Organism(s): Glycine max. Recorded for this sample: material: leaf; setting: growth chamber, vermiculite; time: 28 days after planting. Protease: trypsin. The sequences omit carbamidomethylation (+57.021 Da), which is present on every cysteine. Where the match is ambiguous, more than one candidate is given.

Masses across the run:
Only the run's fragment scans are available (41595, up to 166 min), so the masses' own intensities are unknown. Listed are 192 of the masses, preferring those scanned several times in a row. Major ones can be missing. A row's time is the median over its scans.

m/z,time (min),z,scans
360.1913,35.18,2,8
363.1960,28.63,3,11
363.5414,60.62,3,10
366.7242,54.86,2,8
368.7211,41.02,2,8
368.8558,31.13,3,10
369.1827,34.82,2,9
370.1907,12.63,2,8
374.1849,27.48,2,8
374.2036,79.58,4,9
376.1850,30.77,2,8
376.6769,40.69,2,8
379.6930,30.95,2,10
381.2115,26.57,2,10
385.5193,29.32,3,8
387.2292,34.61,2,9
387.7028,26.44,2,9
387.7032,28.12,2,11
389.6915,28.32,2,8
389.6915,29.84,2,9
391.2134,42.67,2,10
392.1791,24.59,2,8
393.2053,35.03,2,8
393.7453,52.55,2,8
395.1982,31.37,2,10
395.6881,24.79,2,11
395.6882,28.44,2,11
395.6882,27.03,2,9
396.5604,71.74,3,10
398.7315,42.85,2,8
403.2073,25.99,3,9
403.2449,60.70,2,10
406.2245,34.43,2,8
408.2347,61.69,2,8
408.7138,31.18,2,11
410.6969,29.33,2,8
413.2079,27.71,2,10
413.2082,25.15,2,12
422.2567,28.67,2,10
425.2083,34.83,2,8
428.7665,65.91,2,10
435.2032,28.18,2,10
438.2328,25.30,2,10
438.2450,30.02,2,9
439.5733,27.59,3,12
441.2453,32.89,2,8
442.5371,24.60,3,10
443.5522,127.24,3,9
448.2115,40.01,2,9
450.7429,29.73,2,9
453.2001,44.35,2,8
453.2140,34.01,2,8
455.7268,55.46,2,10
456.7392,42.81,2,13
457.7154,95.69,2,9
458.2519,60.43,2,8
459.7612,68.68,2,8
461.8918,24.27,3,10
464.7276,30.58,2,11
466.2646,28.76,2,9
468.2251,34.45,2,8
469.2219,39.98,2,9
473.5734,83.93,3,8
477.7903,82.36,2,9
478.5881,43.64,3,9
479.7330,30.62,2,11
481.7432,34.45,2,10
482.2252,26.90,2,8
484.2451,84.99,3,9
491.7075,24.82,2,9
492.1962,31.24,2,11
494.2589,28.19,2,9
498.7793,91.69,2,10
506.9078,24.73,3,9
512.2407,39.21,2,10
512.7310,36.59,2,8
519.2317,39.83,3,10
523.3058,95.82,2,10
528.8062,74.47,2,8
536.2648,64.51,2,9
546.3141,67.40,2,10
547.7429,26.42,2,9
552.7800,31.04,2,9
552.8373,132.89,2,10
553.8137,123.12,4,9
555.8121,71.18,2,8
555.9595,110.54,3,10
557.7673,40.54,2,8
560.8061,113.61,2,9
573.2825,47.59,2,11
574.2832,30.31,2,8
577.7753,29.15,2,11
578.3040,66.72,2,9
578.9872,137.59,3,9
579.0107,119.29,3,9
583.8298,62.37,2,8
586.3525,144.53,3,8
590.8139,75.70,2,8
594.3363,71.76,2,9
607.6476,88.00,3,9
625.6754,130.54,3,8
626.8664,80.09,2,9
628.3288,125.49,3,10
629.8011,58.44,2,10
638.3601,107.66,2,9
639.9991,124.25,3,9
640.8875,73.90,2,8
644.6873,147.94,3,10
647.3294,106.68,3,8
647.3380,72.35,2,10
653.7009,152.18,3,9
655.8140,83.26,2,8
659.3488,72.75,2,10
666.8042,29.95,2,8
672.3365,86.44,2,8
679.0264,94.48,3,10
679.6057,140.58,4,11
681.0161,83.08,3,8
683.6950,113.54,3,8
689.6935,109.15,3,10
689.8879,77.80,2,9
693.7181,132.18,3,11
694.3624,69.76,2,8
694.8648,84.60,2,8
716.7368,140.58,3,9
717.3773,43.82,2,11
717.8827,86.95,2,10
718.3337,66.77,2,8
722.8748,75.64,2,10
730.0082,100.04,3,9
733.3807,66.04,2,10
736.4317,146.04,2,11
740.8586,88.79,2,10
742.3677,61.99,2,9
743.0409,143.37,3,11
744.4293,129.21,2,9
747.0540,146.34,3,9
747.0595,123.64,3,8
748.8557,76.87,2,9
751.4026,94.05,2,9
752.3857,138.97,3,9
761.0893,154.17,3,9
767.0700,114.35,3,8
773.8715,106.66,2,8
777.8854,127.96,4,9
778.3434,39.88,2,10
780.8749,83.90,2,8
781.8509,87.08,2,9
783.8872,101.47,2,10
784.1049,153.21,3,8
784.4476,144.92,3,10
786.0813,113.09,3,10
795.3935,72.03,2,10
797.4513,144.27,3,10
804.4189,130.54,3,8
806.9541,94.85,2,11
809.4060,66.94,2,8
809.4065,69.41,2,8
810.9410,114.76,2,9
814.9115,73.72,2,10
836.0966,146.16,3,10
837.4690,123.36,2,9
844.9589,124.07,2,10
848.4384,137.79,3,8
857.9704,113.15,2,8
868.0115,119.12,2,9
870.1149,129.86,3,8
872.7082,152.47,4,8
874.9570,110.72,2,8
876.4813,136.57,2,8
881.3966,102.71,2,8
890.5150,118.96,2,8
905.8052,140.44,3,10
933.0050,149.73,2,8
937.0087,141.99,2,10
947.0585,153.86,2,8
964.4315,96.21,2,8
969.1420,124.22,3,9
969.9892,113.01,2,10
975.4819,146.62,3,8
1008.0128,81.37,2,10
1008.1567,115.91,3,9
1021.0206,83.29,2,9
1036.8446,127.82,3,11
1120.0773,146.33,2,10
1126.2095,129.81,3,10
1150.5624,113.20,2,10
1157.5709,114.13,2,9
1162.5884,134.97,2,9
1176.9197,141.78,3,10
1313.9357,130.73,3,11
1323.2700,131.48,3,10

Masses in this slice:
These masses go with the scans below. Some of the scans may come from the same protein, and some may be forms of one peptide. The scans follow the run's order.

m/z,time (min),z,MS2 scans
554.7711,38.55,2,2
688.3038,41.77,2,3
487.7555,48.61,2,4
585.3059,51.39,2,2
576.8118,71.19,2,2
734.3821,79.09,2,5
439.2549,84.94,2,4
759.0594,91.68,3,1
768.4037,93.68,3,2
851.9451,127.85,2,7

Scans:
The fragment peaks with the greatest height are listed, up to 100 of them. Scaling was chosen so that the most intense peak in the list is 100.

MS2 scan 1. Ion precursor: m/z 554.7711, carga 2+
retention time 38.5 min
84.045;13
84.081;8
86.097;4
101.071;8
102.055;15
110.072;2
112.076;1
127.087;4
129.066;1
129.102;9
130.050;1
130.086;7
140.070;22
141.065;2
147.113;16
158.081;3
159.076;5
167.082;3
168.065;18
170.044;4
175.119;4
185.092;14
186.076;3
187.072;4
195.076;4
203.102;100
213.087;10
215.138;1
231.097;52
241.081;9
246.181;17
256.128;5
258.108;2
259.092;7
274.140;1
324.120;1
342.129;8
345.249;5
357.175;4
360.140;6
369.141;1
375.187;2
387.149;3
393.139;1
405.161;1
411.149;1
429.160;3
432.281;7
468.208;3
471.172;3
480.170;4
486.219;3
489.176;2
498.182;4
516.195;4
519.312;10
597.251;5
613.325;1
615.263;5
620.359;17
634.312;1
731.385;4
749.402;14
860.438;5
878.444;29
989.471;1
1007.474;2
Peak assignments: {"y1": 147.11, "y2": 246.18, "y3": 345.25, "y4": 432.28, "y5": 519.31, "y6": 620.36, "y7": 749.40, "y8": 878.44, "b2": 231.10, "b3": 360.14, "b4": 489.18, "y1-H2O": 129.10, "y1-NH3": 130.09, "y7-H2O": 731.39, "y8-H2O": 860.44, "y9-H2O": 989.47, "b2-H2O": 213.09, "b3-H2O": 342.13, "b4-H2O": 471.17, "a2": 203.10, "internal-EE-H2O": 241.08, "internal-SSV-H2O": 256.13, "internal-EE": 259.09, "internal-SSV": 274.14, "internal-TSSV": 375.19, "internal-ETSS": 405.16, "imm(E-H2O)": 84.05, "imm(K-NH3)": 84.08, "imm(E)": 102.06}
Assignment: TEEETSSVVK
Chance of being right: 99%
Could also be: nothing close

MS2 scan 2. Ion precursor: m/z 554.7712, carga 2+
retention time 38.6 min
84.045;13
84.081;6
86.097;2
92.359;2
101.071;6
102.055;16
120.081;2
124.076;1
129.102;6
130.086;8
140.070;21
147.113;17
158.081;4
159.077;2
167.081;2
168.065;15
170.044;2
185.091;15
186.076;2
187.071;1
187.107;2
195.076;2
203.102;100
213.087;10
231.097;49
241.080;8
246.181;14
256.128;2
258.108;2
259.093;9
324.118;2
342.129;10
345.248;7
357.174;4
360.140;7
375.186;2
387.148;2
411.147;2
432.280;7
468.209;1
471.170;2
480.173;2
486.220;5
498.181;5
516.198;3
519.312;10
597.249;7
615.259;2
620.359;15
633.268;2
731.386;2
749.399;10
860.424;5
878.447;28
The same precursor as scan 1 and at about the same time. Recurring here: that scan's y1, y2, y3, y4, y5, y6, y7 and y8.
Peak assignments: {"y1": 147.11, "y2": 246.18, "y3": 345.25, "y4": 432.28, "y5": 519.31, "y6": 620.36, "y7": 749.40, "y8": 878.45, "b2": 231.10, "b3": 360.14, "y1-H2O": 129.10, "y1-NH3": 130.09, "y7-H2O": 731.39, "y8-H2O": 860.42, "b2-H2O": 213.09, "b3-H2O": 342.13, "b4-H2O": 471.17, "a2": 203.10, "internal-SV": 187.11, "internal-EE-H2O": 241.08, "internal-EE": 259.09, "internal-TSSV": 375.19, "imm(E-H2O)": 84.05, "imm(K-NH3)": 84.08, "imm(E)": 102.06}
Assignment: TEEETSSVVK
Chance of being right: 99%
Could also be: nothing close

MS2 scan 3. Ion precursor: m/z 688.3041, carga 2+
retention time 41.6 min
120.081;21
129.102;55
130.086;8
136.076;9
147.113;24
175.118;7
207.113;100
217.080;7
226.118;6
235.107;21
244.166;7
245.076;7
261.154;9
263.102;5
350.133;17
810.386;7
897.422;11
Peak assignments: {"y1": 147.11, "y2": 261.15, "y6": 810.39, "y7": 897.42, "b2": 235.11, "b3": 350.13, "y1-H2O": 129.10, "y1-NH3": 130.09, "a2": 207.11, "internal-ES": 217.08, "internal-DE": 245.08, "internal-FD": 263.10, "imm(F)": 120.08, "imm(Y)": 136.08}
Assignment: SFDESKEEYNK
Chance of being right: 99%
Could also be: nothing close

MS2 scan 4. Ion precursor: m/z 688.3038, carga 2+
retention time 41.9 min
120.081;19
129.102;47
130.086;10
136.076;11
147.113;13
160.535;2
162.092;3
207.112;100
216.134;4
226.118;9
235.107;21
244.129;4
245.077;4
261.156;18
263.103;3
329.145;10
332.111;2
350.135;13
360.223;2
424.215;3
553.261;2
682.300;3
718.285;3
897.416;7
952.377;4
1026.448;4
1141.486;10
The same precursor as scan 3 and at about the same time. Shared peaks include that scan's b2, b3, y1, y2 and y7.
Peak assignments: {"y1": 147.11, "y2": 261.16, "y3": 424.22, "y4": 553.26, "y5": 682.30, "y7": 897.42, "y9": 1141.49, "b2": 235.11, "b3": 350.14, "b8": 952.38, "y1-H2O": 129.10, "y1-NH3": 130.09, "y2-NH3": 244.13, "a2": 207.11, "internal-SK": 216.13, "internal-DE": 245.08, "internal-FD": 263.10, "imm(F)": 120.08, "imm(Y)": 136.08}
Assignment: SFDESKEEYNK
Chance of being right: 99%
Could also be: nothing close

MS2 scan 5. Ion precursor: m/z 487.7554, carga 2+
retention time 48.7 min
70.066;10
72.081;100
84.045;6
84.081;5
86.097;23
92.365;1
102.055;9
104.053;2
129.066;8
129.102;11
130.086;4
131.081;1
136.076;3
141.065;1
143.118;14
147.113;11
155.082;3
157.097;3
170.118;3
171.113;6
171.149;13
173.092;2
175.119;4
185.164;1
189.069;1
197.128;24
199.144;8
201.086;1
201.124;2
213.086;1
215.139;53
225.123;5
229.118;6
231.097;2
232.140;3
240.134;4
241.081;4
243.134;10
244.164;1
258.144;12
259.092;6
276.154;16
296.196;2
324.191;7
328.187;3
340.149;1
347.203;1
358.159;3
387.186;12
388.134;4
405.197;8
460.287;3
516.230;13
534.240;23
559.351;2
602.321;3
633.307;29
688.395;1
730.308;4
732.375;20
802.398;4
Peak assignments: {"y1": 147.11, "y2": 276.15, "y3": 405.20, "y4": 534.24, "y5": 633.31, "y6": 732.38, "b2": 243.13, "y1-H2O": 129.10, "y1-NH3": 130.09, "y2-H2O": 258.14, "y3-H2O": 387.19, "y4-H2O": 516.23, "b2-H2O": 225.12, "b3-H2O": 324.19, "a1": 102.06, "a2": 215.14, "internal-VV-CO": 171.15, "internal-VV": 199.14, "internal-VE-CO": 201.12, "internal-VE": 229.12, "internal-EE-CO": 231.10, "internal-EE-H2O": 241.08, "internal-EE": 259.09, "internal-VVE": 328.19, "internal-VEE-H2O": 340.15, "internal-VEE": 358.16, "internal-EEE": 388.13, "imm(V)": 72.08, "imm(E-H2O)": 84.05, "imm(K-NH3)": 84.08, "imm(L/I)": 86.10}
Assignment: EIVVEEEK
Chance of being right: 99%
Could also be: nothing close

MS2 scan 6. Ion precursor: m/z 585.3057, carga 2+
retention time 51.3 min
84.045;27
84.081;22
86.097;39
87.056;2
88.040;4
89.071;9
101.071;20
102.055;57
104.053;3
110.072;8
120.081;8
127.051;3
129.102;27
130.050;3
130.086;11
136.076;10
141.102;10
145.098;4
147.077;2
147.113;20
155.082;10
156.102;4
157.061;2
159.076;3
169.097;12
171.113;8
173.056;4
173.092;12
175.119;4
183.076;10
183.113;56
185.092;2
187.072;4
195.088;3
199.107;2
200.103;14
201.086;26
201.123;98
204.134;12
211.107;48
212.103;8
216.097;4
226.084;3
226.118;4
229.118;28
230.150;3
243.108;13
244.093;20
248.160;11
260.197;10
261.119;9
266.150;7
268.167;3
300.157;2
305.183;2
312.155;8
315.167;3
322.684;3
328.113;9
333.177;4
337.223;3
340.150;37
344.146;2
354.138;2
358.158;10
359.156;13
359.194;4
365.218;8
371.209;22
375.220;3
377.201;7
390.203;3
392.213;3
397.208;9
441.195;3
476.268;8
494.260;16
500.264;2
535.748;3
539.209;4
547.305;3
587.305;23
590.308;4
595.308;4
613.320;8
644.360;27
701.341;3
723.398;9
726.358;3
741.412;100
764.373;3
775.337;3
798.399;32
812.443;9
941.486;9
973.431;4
Peak assignments: {"y1": 147.11, "y2": 248.16, "y3": 377.20, "y4": 476.27, "y5": 547.31, "y6": 644.36, "y6++": 322.68, "y7": 741.41, "y7++": 371.21, "y8": 812.44, "y9": 941.49, "b2": 229.12, "b3": 358.16, "y1-H2O": 129.10, "y1-NH3": 130.09, "y2-H2O": 230.15, "y3-H2O": 359.19, "y7-H2O": 723.40, "b2-H2O": 211.11, "b3-H2O": 340.15, "a1": 102.06, "a2": 201.12, "internal-AP-CO": 141.10, "internal-AP": 169.10, "internal-AV": 171.11, "internal-EA-CO": 173.09, "internal-EA-H2O": 183.08, "internal-EA": 201.09, "internal-APP": 266.15, "internal-PAV": 268.17, "internal-PPAV": 365.22, "internal-PPAVET": 595.31, "imm(E-H2O)": 84.05, "imm(K-NH3)": 84.08}
Assignment: EVEAPPAVETK
Chance of being right: 99%
Could also be: nothing close
Looks chimeric with: TPPTPQDEMR, charge 2, m/z 586.27; its peaks: y1 175.12, b2 199.11, b4 397.21, b5 494.26, y6 775.34, y8 973.43

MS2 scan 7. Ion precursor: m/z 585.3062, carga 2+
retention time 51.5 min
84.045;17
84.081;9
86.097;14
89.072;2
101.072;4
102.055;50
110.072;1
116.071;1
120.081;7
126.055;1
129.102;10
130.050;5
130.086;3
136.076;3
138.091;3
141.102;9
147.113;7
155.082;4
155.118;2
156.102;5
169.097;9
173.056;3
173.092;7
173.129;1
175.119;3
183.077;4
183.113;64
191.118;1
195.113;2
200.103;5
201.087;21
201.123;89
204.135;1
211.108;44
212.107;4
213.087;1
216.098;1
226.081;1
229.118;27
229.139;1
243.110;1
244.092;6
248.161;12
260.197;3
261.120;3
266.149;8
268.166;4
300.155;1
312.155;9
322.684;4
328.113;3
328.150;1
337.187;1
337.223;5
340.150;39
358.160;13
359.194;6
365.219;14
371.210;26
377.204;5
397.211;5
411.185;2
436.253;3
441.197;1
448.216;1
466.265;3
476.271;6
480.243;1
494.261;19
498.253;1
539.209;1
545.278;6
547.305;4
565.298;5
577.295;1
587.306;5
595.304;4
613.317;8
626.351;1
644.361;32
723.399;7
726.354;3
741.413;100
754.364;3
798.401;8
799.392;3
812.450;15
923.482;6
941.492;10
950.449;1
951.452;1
Same precursor as scan 6 and at about the same time. The peaks in common include that scan's y4, y5, y6, y6++, y7, y7++, y8 and y9.
Peak assignments: {"y1": 147.11, "y2": 248.16, "y3": 377.20, "y4": 476.27, "y5": 547.31, "y6": 644.36, "y6++": 322.68, "y7": 741.41, "y7++": 371.21, "y8": 812.45, "y9": 941.49, "b2": 229.12, "b3": 358.16, "y1-H2O": 129.10, "y1-NH3": 130.09, "y3-H2O": 359.19, "y6-H2O": 626.35, "y7-H2O": 723.40, "y9-H2O": 923.48, "b2-H2O": 211.11, "b3-H2O": 340.15, "b4-H2O": 411.19, "a1": 102.06, "a2": 201.12, "internal-AP-CO": 141.10, "internal-AP": 169.10, "internal-EA-CO": 173.09, "internal-EA-H2O": 183.08, "internal-PP": 195.11, "internal-EA": 201.09, "internal-APP": 266.15, "internal-PAV": 268.17, "internal-VEA": 300.16, "internal-APPA": 337.19, "internal-PPAV": 365.22, "internal-PPAVE": 494.26, "internal-PAVET": 498.25, "internal-PPAVET": 595.30, "imm(E-H2O)": 84.05, "imm(K-NH3)": 84.08}
Assignment: EVEAPPAVETK
Chance of being right: 99%
Could also be: nothing close

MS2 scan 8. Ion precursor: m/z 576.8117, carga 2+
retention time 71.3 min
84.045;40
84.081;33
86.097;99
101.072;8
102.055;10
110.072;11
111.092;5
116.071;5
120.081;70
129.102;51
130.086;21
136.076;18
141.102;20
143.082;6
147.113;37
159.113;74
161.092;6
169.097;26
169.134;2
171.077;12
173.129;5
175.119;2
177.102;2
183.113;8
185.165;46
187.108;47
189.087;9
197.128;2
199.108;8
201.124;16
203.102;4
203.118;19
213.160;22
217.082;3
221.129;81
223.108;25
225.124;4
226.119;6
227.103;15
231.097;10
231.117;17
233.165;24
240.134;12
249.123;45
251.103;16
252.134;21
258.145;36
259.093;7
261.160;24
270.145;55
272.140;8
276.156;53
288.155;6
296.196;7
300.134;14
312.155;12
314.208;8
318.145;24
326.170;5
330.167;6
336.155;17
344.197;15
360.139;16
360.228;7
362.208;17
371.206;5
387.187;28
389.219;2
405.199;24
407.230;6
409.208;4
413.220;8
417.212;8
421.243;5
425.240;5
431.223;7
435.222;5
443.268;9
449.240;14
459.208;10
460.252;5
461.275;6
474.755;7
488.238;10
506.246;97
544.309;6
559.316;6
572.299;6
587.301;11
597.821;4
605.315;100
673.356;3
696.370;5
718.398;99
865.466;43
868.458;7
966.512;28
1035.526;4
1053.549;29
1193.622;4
Peak assignments: {"y1": 147.11, "y2": 276.16, "y3": 405.20, "y4": 506.25, "y5": 605.32, "y6": 718.40, "y7": 865.47, "y8": 966.51, "y9": 1053.55, "b2": 187.11, "b3": 288.16, "b4": 435.22, "y1-H2O": 129.10, "y1-NH3": 130.09, "y2-H2O": 258.15, "y3-H2O": 387.19, "y4-H2O": 488.24, "y5-H2O": 587.30, "y8-H2O++": 474.76, "y9-H2O": 1035.53, "b2-H2O": 169.10, "b3-H2O": 270.15, "b4-H2O": 417.21, "a2": 159.11, "a4": 407.23, "internal-ST-CO": 161.09, "internal-ST-H2O": 171.08, "internal-VT-CO": 173.13, "internal-VT-H2O": 183.11, "internal-IV-CO": 185.17, "internal-ST": 189.09, "internal-VT": 201.12, "internal-TE-CO": 203.10, "internal-IV": 213.16, "internal-TF-CO": 221.13, "internal-TE": 231.10, "internal-FI-CO": 233.17, "internal-TF": 249.12, "internal-EE": 259.09, "internal-FI": 261.16, "internal-IVT-H2O": 296.20, "internal-VTE-H2O": 312.16, "internal-IVT": 314.21, "internal-STF-H2O": 318.15, "internal-VTE": 330.17, "internal-STF": 336.16, "internal-TFI-H2O": 344.20, "internal-TEE": 360.14, "internal-FIV": 360.23, "internal-TFI": 362.21, "internal-STFI": 449.24, "internal-VTEE": 459.21, "internal-TFIV": 461.28, "imm(E-H2O)": 84.05, "imm(K-NH3)": 84.08, "imm(L/I)": 86.10, "imm(E)": 102.06, "imm(F)": 120.08}
Assignment: VSTFIVTEEK
Chance of being right: 99%
Could also be: nothing close

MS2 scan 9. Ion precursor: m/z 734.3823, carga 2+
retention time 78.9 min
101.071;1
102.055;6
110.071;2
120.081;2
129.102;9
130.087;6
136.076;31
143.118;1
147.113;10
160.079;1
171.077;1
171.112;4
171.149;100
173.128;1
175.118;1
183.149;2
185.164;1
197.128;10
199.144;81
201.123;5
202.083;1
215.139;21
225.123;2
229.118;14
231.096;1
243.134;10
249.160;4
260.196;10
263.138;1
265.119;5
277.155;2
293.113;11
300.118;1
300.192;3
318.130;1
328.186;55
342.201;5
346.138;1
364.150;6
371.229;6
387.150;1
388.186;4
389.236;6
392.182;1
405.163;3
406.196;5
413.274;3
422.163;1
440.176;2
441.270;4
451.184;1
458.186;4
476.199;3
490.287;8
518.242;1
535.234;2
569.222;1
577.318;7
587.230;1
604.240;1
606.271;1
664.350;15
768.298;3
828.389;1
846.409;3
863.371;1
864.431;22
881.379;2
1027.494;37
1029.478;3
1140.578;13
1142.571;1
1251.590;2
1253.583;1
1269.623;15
Peak assignments: {"y1": 147.11, "y2": 260.20, "y3": 389.24, "y4": 490.29, "y5": 577.32, "y6": 664.35, "y8": 864.43, "y9": 1027.49, "y10": 1140.58, "y11": 1269.62, "b2": 199.14, "b3": 328.19, "b4": 441.27, "y1-H2O": 129.10, "y1-NH3": 130.09, "y3-H2O": 371.23, "a2": 171.15, "a3": 300.19, "a4": 413.27, "internal-VE-CO": 201.12, "internal-EI-CO": 215.14, "internal-EI-H2O": 225.12, "internal-VE": 229.12, "internal-TE": 231.10, "internal-EI": 243.13, "internal-IY-CO": 249.16, "internal-YE-CO": 265.12, "internal-IY": 277.16, "internal-YE": 293.11, "internal-STE-H2O": 300.12, "internal-STE": 318.13, "internal-VEI": 342.20, "internal-YEA-H2O": 346.14, "internal-YEA": 364.15, "internal-EIY-H2O": 388.19, "internal-SSTE": 405.16, "internal-EIY": 406.20, "internal-YEAS": 451.18, "imm(E)": 102.06, "imm(Y)": 136.08}
Assignment: VVEIYEASSTEIK
Chance of being right: 99%
Could also be: nothing close

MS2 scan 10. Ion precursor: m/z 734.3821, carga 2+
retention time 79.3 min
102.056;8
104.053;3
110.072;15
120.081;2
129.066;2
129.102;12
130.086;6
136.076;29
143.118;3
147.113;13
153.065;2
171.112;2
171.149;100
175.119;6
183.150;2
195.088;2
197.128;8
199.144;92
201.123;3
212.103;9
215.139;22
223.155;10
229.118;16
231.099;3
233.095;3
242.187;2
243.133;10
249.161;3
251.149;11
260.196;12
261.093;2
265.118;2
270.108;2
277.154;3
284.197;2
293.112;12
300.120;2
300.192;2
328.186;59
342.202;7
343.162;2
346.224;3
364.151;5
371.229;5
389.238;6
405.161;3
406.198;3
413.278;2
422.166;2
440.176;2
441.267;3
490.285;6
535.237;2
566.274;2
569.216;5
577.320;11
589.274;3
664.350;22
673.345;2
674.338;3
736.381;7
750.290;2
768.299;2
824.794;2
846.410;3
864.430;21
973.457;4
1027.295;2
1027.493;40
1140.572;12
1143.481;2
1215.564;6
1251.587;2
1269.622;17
Same precursor as scan 9 and at about the same time. Recurring here: scan 9's y3, y4, y5, y6, y8, y9, y10 and y11.
Peak assignments: {"y1": 147.11, "y2": 260.20, "y3": 389.24, "y4": 490.29, "y5": 577.32, "y6": 664.35, "y8": 864.43, "y9": 1027.49, "y10": 1140.57, "y11": 1269.62, "b2": 199.14, "b3": 328.19, "b4": 441.27, "y1-H2O": 129.10, "y1-NH3": 130.09, "y2-H2O": 242.19, "y3-H2O": 371.23, "a2": 171.15, "a3": 300.19, "a4": 413.28, "internal-VE-CO": 201.12, "internal-EI-CO": 215.14, "internal-VE": 229.12, "internal-TE": 231.10, "internal-EI": 243.13, "internal-IY-CO": 249.16, "internal-YE-CO": 265.12, "internal-IY": 277.15, "internal-YE": 293.11, "internal-VEI": 342.20, "internal-YEA": 364.15, "internal-SSTE": 405.16, "internal-EIY": 406.20, "internal-EIYE": 535.24, "imm(E)": 102.06, "imm(Y)": 136.08}
Assignment: VVEIYEASSTEIK
Chance of being right: 99%
Could also be: nothing close

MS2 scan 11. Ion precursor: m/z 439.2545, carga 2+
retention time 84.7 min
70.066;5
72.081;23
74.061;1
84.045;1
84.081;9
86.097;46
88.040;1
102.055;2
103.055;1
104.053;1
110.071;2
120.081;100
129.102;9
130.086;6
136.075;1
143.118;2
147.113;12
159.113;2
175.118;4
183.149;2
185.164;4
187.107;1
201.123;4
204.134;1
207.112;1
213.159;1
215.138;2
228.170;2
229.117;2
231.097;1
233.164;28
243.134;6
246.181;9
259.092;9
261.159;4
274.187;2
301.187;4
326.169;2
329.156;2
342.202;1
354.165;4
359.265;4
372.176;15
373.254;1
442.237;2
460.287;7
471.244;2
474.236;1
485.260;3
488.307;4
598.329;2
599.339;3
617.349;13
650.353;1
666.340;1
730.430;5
Peak assignments: {"y1": 147.11, "y2": 246.18, "y3": 359.27, "y4": 488.31, "y5": 617.35, "y6": 730.43, "b2": 261.16, "y1-H2O": 129.10, "y1-NH3": 130.09, "y2-H2O": 228.17, "y5-H2O": 599.34, "a2": 233.16, "internal-LV-CO": 185.16, "internal-LV": 213.16, "internal-LE-CO": 215.14, "internal-EE-CO": 231.10, "internal-LE": 243.13, "internal-EE": 259.09, "internal-ELV": 342.20, "internal-LEE-H2O": 354.17, "internal-LEE": 372.18, "internal-EELV": 471.24, "internal-LEEL": 485.26, "imm(V)": 72.08, "imm(E-H2O)": 84.05, "imm(K-NH3)": 84.08, "imm(L/I)": 86.10, "imm(E)": 102.06, "imm(F)": 120.08}
Assignment: FLEELVK
Chance of being right: 99%
Could also be: nothing close

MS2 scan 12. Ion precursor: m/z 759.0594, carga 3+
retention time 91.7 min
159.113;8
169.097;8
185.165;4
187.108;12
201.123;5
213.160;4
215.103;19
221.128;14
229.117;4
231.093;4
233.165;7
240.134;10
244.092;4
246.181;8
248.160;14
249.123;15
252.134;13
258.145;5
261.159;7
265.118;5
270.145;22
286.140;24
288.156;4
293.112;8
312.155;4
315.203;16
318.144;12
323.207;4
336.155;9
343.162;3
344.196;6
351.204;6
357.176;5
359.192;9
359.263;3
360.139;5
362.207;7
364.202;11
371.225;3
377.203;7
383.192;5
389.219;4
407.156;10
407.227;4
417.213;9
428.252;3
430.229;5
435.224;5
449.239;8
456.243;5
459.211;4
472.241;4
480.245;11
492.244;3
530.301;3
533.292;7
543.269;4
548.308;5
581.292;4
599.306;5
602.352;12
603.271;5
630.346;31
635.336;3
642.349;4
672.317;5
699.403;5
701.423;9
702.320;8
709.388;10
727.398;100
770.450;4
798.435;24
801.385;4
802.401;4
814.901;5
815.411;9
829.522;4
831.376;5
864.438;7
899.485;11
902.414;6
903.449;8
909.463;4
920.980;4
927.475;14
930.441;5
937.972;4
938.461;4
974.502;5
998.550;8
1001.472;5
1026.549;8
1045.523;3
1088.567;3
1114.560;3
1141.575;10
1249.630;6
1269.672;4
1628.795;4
Against scan 8, the neutral mass is about 1122.55 Da heavier. The peaks in common include that scan's b2, b3 and b4. Shifted by that mass: scan 8's y1 to 1269.67 (y12 here), y4 to 1628.80 (y15 here).
Peak assignments: {"y2": 248.16, "y3": 377.20, "y5": 533.29, "y6": 630.35, "y7": 727.40, "y7++": 364.20, "y8": 798.44, "y9": 927.48, "y10": 1026.55, "y11": 1141.58, "y12": 1269.67, "y12++": 635.34, "y15": 1628.80, "y15++": 814.90, "y16++": 864.44, "y17++": 920.98, "b2": 187.11, "b3": 288.16, "b4": 435.22, "b5": 548.31, "b11": 1249.63, "y3-H2O": 359.19, "y5-H2O++": 258.15, "y7-H2O": 709.39, "y9-H2O": 909.46, "b2-H2O": 169.10, "b3-H2O": 270.15, "b4-H2O": 417.21, "b5-H2O": 530.30, "a2": 159.11, "a4": 407.23, "internal-IV-CO": 185.17, "internal-VT": 201.12, "internal-IV": 213.16, "internal-DV": 215.10, "internal-TF-CO": 221.13, "internal-VE": 229.12, "internal-FI-CO": 233.17, "internal-TF": 249.12, "internal-PPG": 252.13, "internal-FI": 261.16, "internal-GVE": 286.14, "internal-STF-H2O": 318.14, "internal-STF": 336.16, "internal-TFI-H2O": 344.20, "internal-PPGV": 351.20, "internal-TEE": 360.14, "internal-TFI": 362.21, "internal-PGVE": 383.19, "internal-STFI": 449.24, "internal-VTEE": 459.21, "internal-EKDV": 472.24, "internal-PPGVE": 480.25, "internal-PPGVET": 581.29}
Assignment: VSTFIVTEEKDVEAPPGVETK
Chance of being right: 99%
Could also be: nothing close
Looks chimeric with: YENLVEAGVIDPAK, charge 2, m/z 759.40; its peaks: b2 293.11, y3 315.20, b3 407.16, y4 430.23, y7 699.40, y9 899.49, y10 998.55, b10 1088.57

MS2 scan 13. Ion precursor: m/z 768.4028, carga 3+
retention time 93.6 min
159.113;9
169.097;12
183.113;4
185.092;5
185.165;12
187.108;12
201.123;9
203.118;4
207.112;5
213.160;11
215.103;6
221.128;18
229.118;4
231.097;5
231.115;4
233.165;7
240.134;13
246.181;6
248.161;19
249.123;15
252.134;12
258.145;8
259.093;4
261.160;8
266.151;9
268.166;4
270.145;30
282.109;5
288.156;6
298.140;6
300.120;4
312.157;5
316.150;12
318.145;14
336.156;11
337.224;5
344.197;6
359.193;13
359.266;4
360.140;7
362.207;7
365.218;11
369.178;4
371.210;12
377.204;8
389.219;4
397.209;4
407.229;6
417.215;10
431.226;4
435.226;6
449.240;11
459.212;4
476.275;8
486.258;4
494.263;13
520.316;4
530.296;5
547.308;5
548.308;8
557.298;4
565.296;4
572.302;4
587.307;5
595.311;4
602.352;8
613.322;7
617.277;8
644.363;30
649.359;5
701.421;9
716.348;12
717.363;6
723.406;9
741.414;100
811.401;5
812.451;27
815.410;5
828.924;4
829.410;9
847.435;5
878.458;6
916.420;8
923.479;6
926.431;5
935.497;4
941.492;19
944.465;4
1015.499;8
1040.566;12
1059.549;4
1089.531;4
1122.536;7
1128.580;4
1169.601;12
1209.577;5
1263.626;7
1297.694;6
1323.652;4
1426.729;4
Compared with scan 7, this peptide measures about 1133.59 Da heavier. Recurring here: scan 7's y3, y4, y5, y6, y7, y7++, y8 and y9.
Peak assignments: {"y2": 248.16, "y3": 377.20, "y4": 476.28, "y5": 547.31, "y6": 644.36, "y7": 741.41, "y7++": 371.21, "y8": 812.45, "y9": 941.49, "y10": 1040.57, "y11": 1169.60, "y12": 1297.69, "y12++": 649.36, "y13": 1426.73, "y15++": 828.92, "y16++": 878.46, "b2": 187.11, "b3": 288.16, "b4": 435.23, "b5": 548.31, "b11": 1263.63, "y3-H2O": 359.19, "y7-H2O": 723.41, "y7-H2O++": 362.21, "y9-H2O": 923.48, "b2-H2O": 169.10, "b3-H2O": 270.15, "b4-H2O": 417.22, "b5-H2O": 530.30, "a2": 159.11, "a4": 407.23, "a5": 520.32, "internal-VT-H2O": 183.11, "internal-IV-CO": 185.17, "internal-VT": 201.12, "internal-IV": 213.16, "internal-TF-CO": 221.13, "internal-EV": 229.12, "internal-TE": 231.10, "internal-TF-H2O": 231.12, "internal-FI-CO": 233.17, "internal-EK-H2O": 240.13, "internal-TF": 249.12, "internal-EK": 258.15, "internal-EE": 259.09, "internal-FI": 261.16, "internal-APP": 266.15, "internal-PAV": 268.17, "internal-EAP": 298.14, "internal-STF-H2O": 318.15, "internal-STF": 336.16, "internal-TEE": 360.14, "internal-PPAV": 365.22, "internal-VEAP": 397.21, "internal-STFI": 449.24, "internal-VTEE": 459.21, "internal-EKEV": 486.26, "internal-PPAVE": 494.26, "internal-PPAVET": 595.31}
Assignment: VSTFIVTEEKEVEAPPAVETK
Chance of being right: 99%
Could also be: nothing close

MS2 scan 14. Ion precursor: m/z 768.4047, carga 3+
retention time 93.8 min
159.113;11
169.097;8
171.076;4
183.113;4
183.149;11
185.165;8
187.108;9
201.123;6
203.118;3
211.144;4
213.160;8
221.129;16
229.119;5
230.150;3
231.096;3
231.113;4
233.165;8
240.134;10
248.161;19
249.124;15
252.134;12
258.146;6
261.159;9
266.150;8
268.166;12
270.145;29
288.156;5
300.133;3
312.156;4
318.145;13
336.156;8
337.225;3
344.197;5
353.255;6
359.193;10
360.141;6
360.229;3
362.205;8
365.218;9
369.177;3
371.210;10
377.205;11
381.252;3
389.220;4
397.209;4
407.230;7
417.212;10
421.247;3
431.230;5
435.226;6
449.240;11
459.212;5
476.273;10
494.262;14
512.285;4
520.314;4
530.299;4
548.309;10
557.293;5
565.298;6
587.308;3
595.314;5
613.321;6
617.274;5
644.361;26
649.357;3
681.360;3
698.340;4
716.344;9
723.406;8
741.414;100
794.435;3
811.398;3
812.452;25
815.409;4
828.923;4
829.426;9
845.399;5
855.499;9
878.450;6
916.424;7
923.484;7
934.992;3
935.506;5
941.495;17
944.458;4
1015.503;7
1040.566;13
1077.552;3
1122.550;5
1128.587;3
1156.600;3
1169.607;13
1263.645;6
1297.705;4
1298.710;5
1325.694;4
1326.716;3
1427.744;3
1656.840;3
The same precursor as scan 13 and at about the same time. Shared peaks include scan 13's y8, y9, y10, y11, y12, y12++, y15++ and y16++.
Peak assignments: {"y2": 248.16, "y3": 377.21, "y4": 476.27, "y6": 644.36, "y7": 741.41, "y7++": 371.21, "y8": 812.45, "y9": 941.50, "y10": 1040.57, "y11": 1169.61, "y12": 1297.71, "y12++": 649.36, "y15": 1656.84, "y15++": 828.92, "y16++": 878.45, "y17++": 934.99, "b2": 187.11, "b3": 288.16, "b4": 435.23, "b5": 548.31, "b11": 1263.65, "y2-H2O": 230.15, "y3-H2O": 359.19, "y7-H2O": 723.41, "y7-H2O++": 362.21, "y8-H2O": 794.44, "y9-H2O": 923.48, "b2-H2O": 169.10, "b3-H2O": 270.15, "b4-H2O": 417.21, "b5-H2O": 530.30, "a2": 159.11, "a4": 407.23, "a5": 520.31, "internal-VT-H2O": 183.11, "internal-IV-CO": 185.17, "internal-VT": 201.12, "internal-IV": 213.16, "internal-TF-CO": 221.13, "internal-EV": 229.12, "internal-TE": 231.10, "internal-TF-H2O": 231.11, "internal-FI-CO": 233.17, "internal-EK-H2O": 240.13, "internal-TF": 249.12, "internal-EK": 258.15, "internal-FI": 261.16, "internal-APP": 266.15, "internal-PAV": 268.17, "internal-STF-H2O": 318.15, "internal-STF": 336.16, "internal-TEE": 360.14, "internal-FIV": 360.23, "internal-PPAV": 365.22, "internal-VEAP": 397.21, "internal-STFI": 449.24, "internal-VTEE": 459.21, "internal-PPAVE": 494.26, "internal-PPAVET": 595.31, "y12 13C": 1298.71}
Assignment: VSTFIVTEEKEVEAPPAVETK
Chance of being right: 99%
Could also be: nothing close

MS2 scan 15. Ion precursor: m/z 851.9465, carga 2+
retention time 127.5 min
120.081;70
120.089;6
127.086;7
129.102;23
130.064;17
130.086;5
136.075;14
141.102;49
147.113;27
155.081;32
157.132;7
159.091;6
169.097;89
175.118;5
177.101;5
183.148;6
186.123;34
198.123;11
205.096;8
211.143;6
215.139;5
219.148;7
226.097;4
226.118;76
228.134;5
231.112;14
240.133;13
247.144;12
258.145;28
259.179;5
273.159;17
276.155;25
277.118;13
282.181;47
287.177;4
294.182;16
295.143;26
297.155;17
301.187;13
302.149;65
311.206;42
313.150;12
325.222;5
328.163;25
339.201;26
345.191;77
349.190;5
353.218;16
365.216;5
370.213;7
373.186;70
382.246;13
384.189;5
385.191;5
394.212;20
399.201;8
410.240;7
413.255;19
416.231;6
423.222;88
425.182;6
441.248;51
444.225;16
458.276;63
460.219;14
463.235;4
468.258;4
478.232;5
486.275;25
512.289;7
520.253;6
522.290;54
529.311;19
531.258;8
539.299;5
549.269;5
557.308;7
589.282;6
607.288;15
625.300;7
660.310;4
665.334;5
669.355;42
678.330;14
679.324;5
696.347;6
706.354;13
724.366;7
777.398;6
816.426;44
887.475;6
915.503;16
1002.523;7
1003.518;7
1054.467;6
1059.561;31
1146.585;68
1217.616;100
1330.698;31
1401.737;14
Peak assignments: {"y1": 147.11, "y2": 276.16, "y3": 423.22, "y4": 522.29, "y5": 669.36, "y6": 816.43, "y7": 915.50, "y8": 1002.52, "y9": 1059.56, "y10": 1146.59, "y11": 1217.62, "y12": 1330.70, "y13": 1401.74, "b2": 205.10, "b3": 302.15, "b4": 373.19, "b5": 486.28, "b6": 557.31, "y1-H2O": 129.10, "y1-NH3": 130.09, "y2-H2O": 258.15, "b5-H2O": 468.26, "b6-H2O": 539.30, "a2": 177.10, "a4": 345.19, "a5": 458.28, "a6": 529.31, "internal-GP-CO": 127.09, "internal-PA-CO": 141.10, "internal-GP": 155.08, "internal-PA": 169.10, "internal-VF-CO": 219.15, "internal-GPA": 226.12, "internal-VF": 247.14, "internal-FE": 277.12, "internal-PAL": 282.18, "internal-FF": 295.14, "internal-GPAL": 339.20, "internal-PALA": 353.22, "internal-VFF": 394.21, "imm(F)": 120.08, "y8 13C": 1003.52}
Assignment: FGPALASGSVFFVFEK
Chance of being right: 99%
Could also be: nothing close

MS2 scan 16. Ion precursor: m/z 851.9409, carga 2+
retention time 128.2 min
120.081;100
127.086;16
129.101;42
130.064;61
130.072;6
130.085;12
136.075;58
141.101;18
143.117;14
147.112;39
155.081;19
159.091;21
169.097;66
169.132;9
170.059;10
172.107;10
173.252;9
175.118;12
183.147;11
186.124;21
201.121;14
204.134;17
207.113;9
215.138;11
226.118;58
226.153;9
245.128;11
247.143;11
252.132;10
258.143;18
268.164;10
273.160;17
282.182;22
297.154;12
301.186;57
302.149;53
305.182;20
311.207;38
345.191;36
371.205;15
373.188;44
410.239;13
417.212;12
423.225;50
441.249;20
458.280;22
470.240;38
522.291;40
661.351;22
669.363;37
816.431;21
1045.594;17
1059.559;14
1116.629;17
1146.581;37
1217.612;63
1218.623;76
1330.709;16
Same precursor as scan 15. Recurring here: scan 15's y3, y4, y5, y6, y9, y10, y11 and y12.
Peak assignments: {"y1": 147.11, "y3": 423.23, "y4": 522.29, "y5": 669.36, "y6": 816.43, "y9": 1059.56, "y10": 1146.58, "y11": 1217.61, "y12": 1330.71, "b3": 302.15, "b4": 373.19, "y1-H2O": 129.10, "y1-NH3": 130.09, "y2-H2O": 258.14, "a4": 345.19, "internal-GPA": 226.12, "internal-PAL": 282.18, "imm(F)": 120.08, "y11 13C": 1218.62}
Assignment: FGPALASGSVFFVFEK
Chance of being right: 90%
Could also be: nothing close

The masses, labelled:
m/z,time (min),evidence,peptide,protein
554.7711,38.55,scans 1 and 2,TEEETSSVVK,Plasma membrane-associated cation-binding protein 1 (I1MGS2)
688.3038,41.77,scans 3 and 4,SFDESKEEYNK,Plasma membrane-associated cation-binding protein 1 (I1MGS2)
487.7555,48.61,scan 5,EIVVEEEK,Plasma membrane-associated cation-binding protein 1 (I1MGS2)
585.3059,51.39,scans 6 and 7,EVEAPPAVETK,a variant or close relative of Plasma membrane-associated cation-binding protein 1 (I1MGS2)
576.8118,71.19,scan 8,VSTFIVTEEK,Plasma membrane-associated cation-binding protein 1 (I1MGS2)
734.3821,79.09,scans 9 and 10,VVEIYEASSTEIK,Plasma membrane-associated cation-binding protein 1 (I1MGS2)
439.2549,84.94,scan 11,FLEELVK,Plasma membrane-associated cation-binding protein 1 (I1MGS2)
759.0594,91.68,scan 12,VSTFIVTEEKDVEAPPGVETK,Plasma membrane-associated cation-binding protein 1 (I1MGS2)
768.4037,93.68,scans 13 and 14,VSTFIVTEEKEVEAPPAVETK,a variant or close relative of Plasma membrane-associated cation-binding protein 1 (I1MGS2)
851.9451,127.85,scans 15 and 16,FGPALASGSVFFVFEK,Plasma membrane-associated cation-binding protein 1 (I1MGS2)

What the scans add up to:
- Scans 1, 2, 3, 4, 5, 6, 7, 8, 9, 10, 11, 12, 13, 14, 15 and 16: 10 peptides of Plasma membrane-associated cation-binding protein 1 (LOC100786734, I1MGS2) or of its close relatives.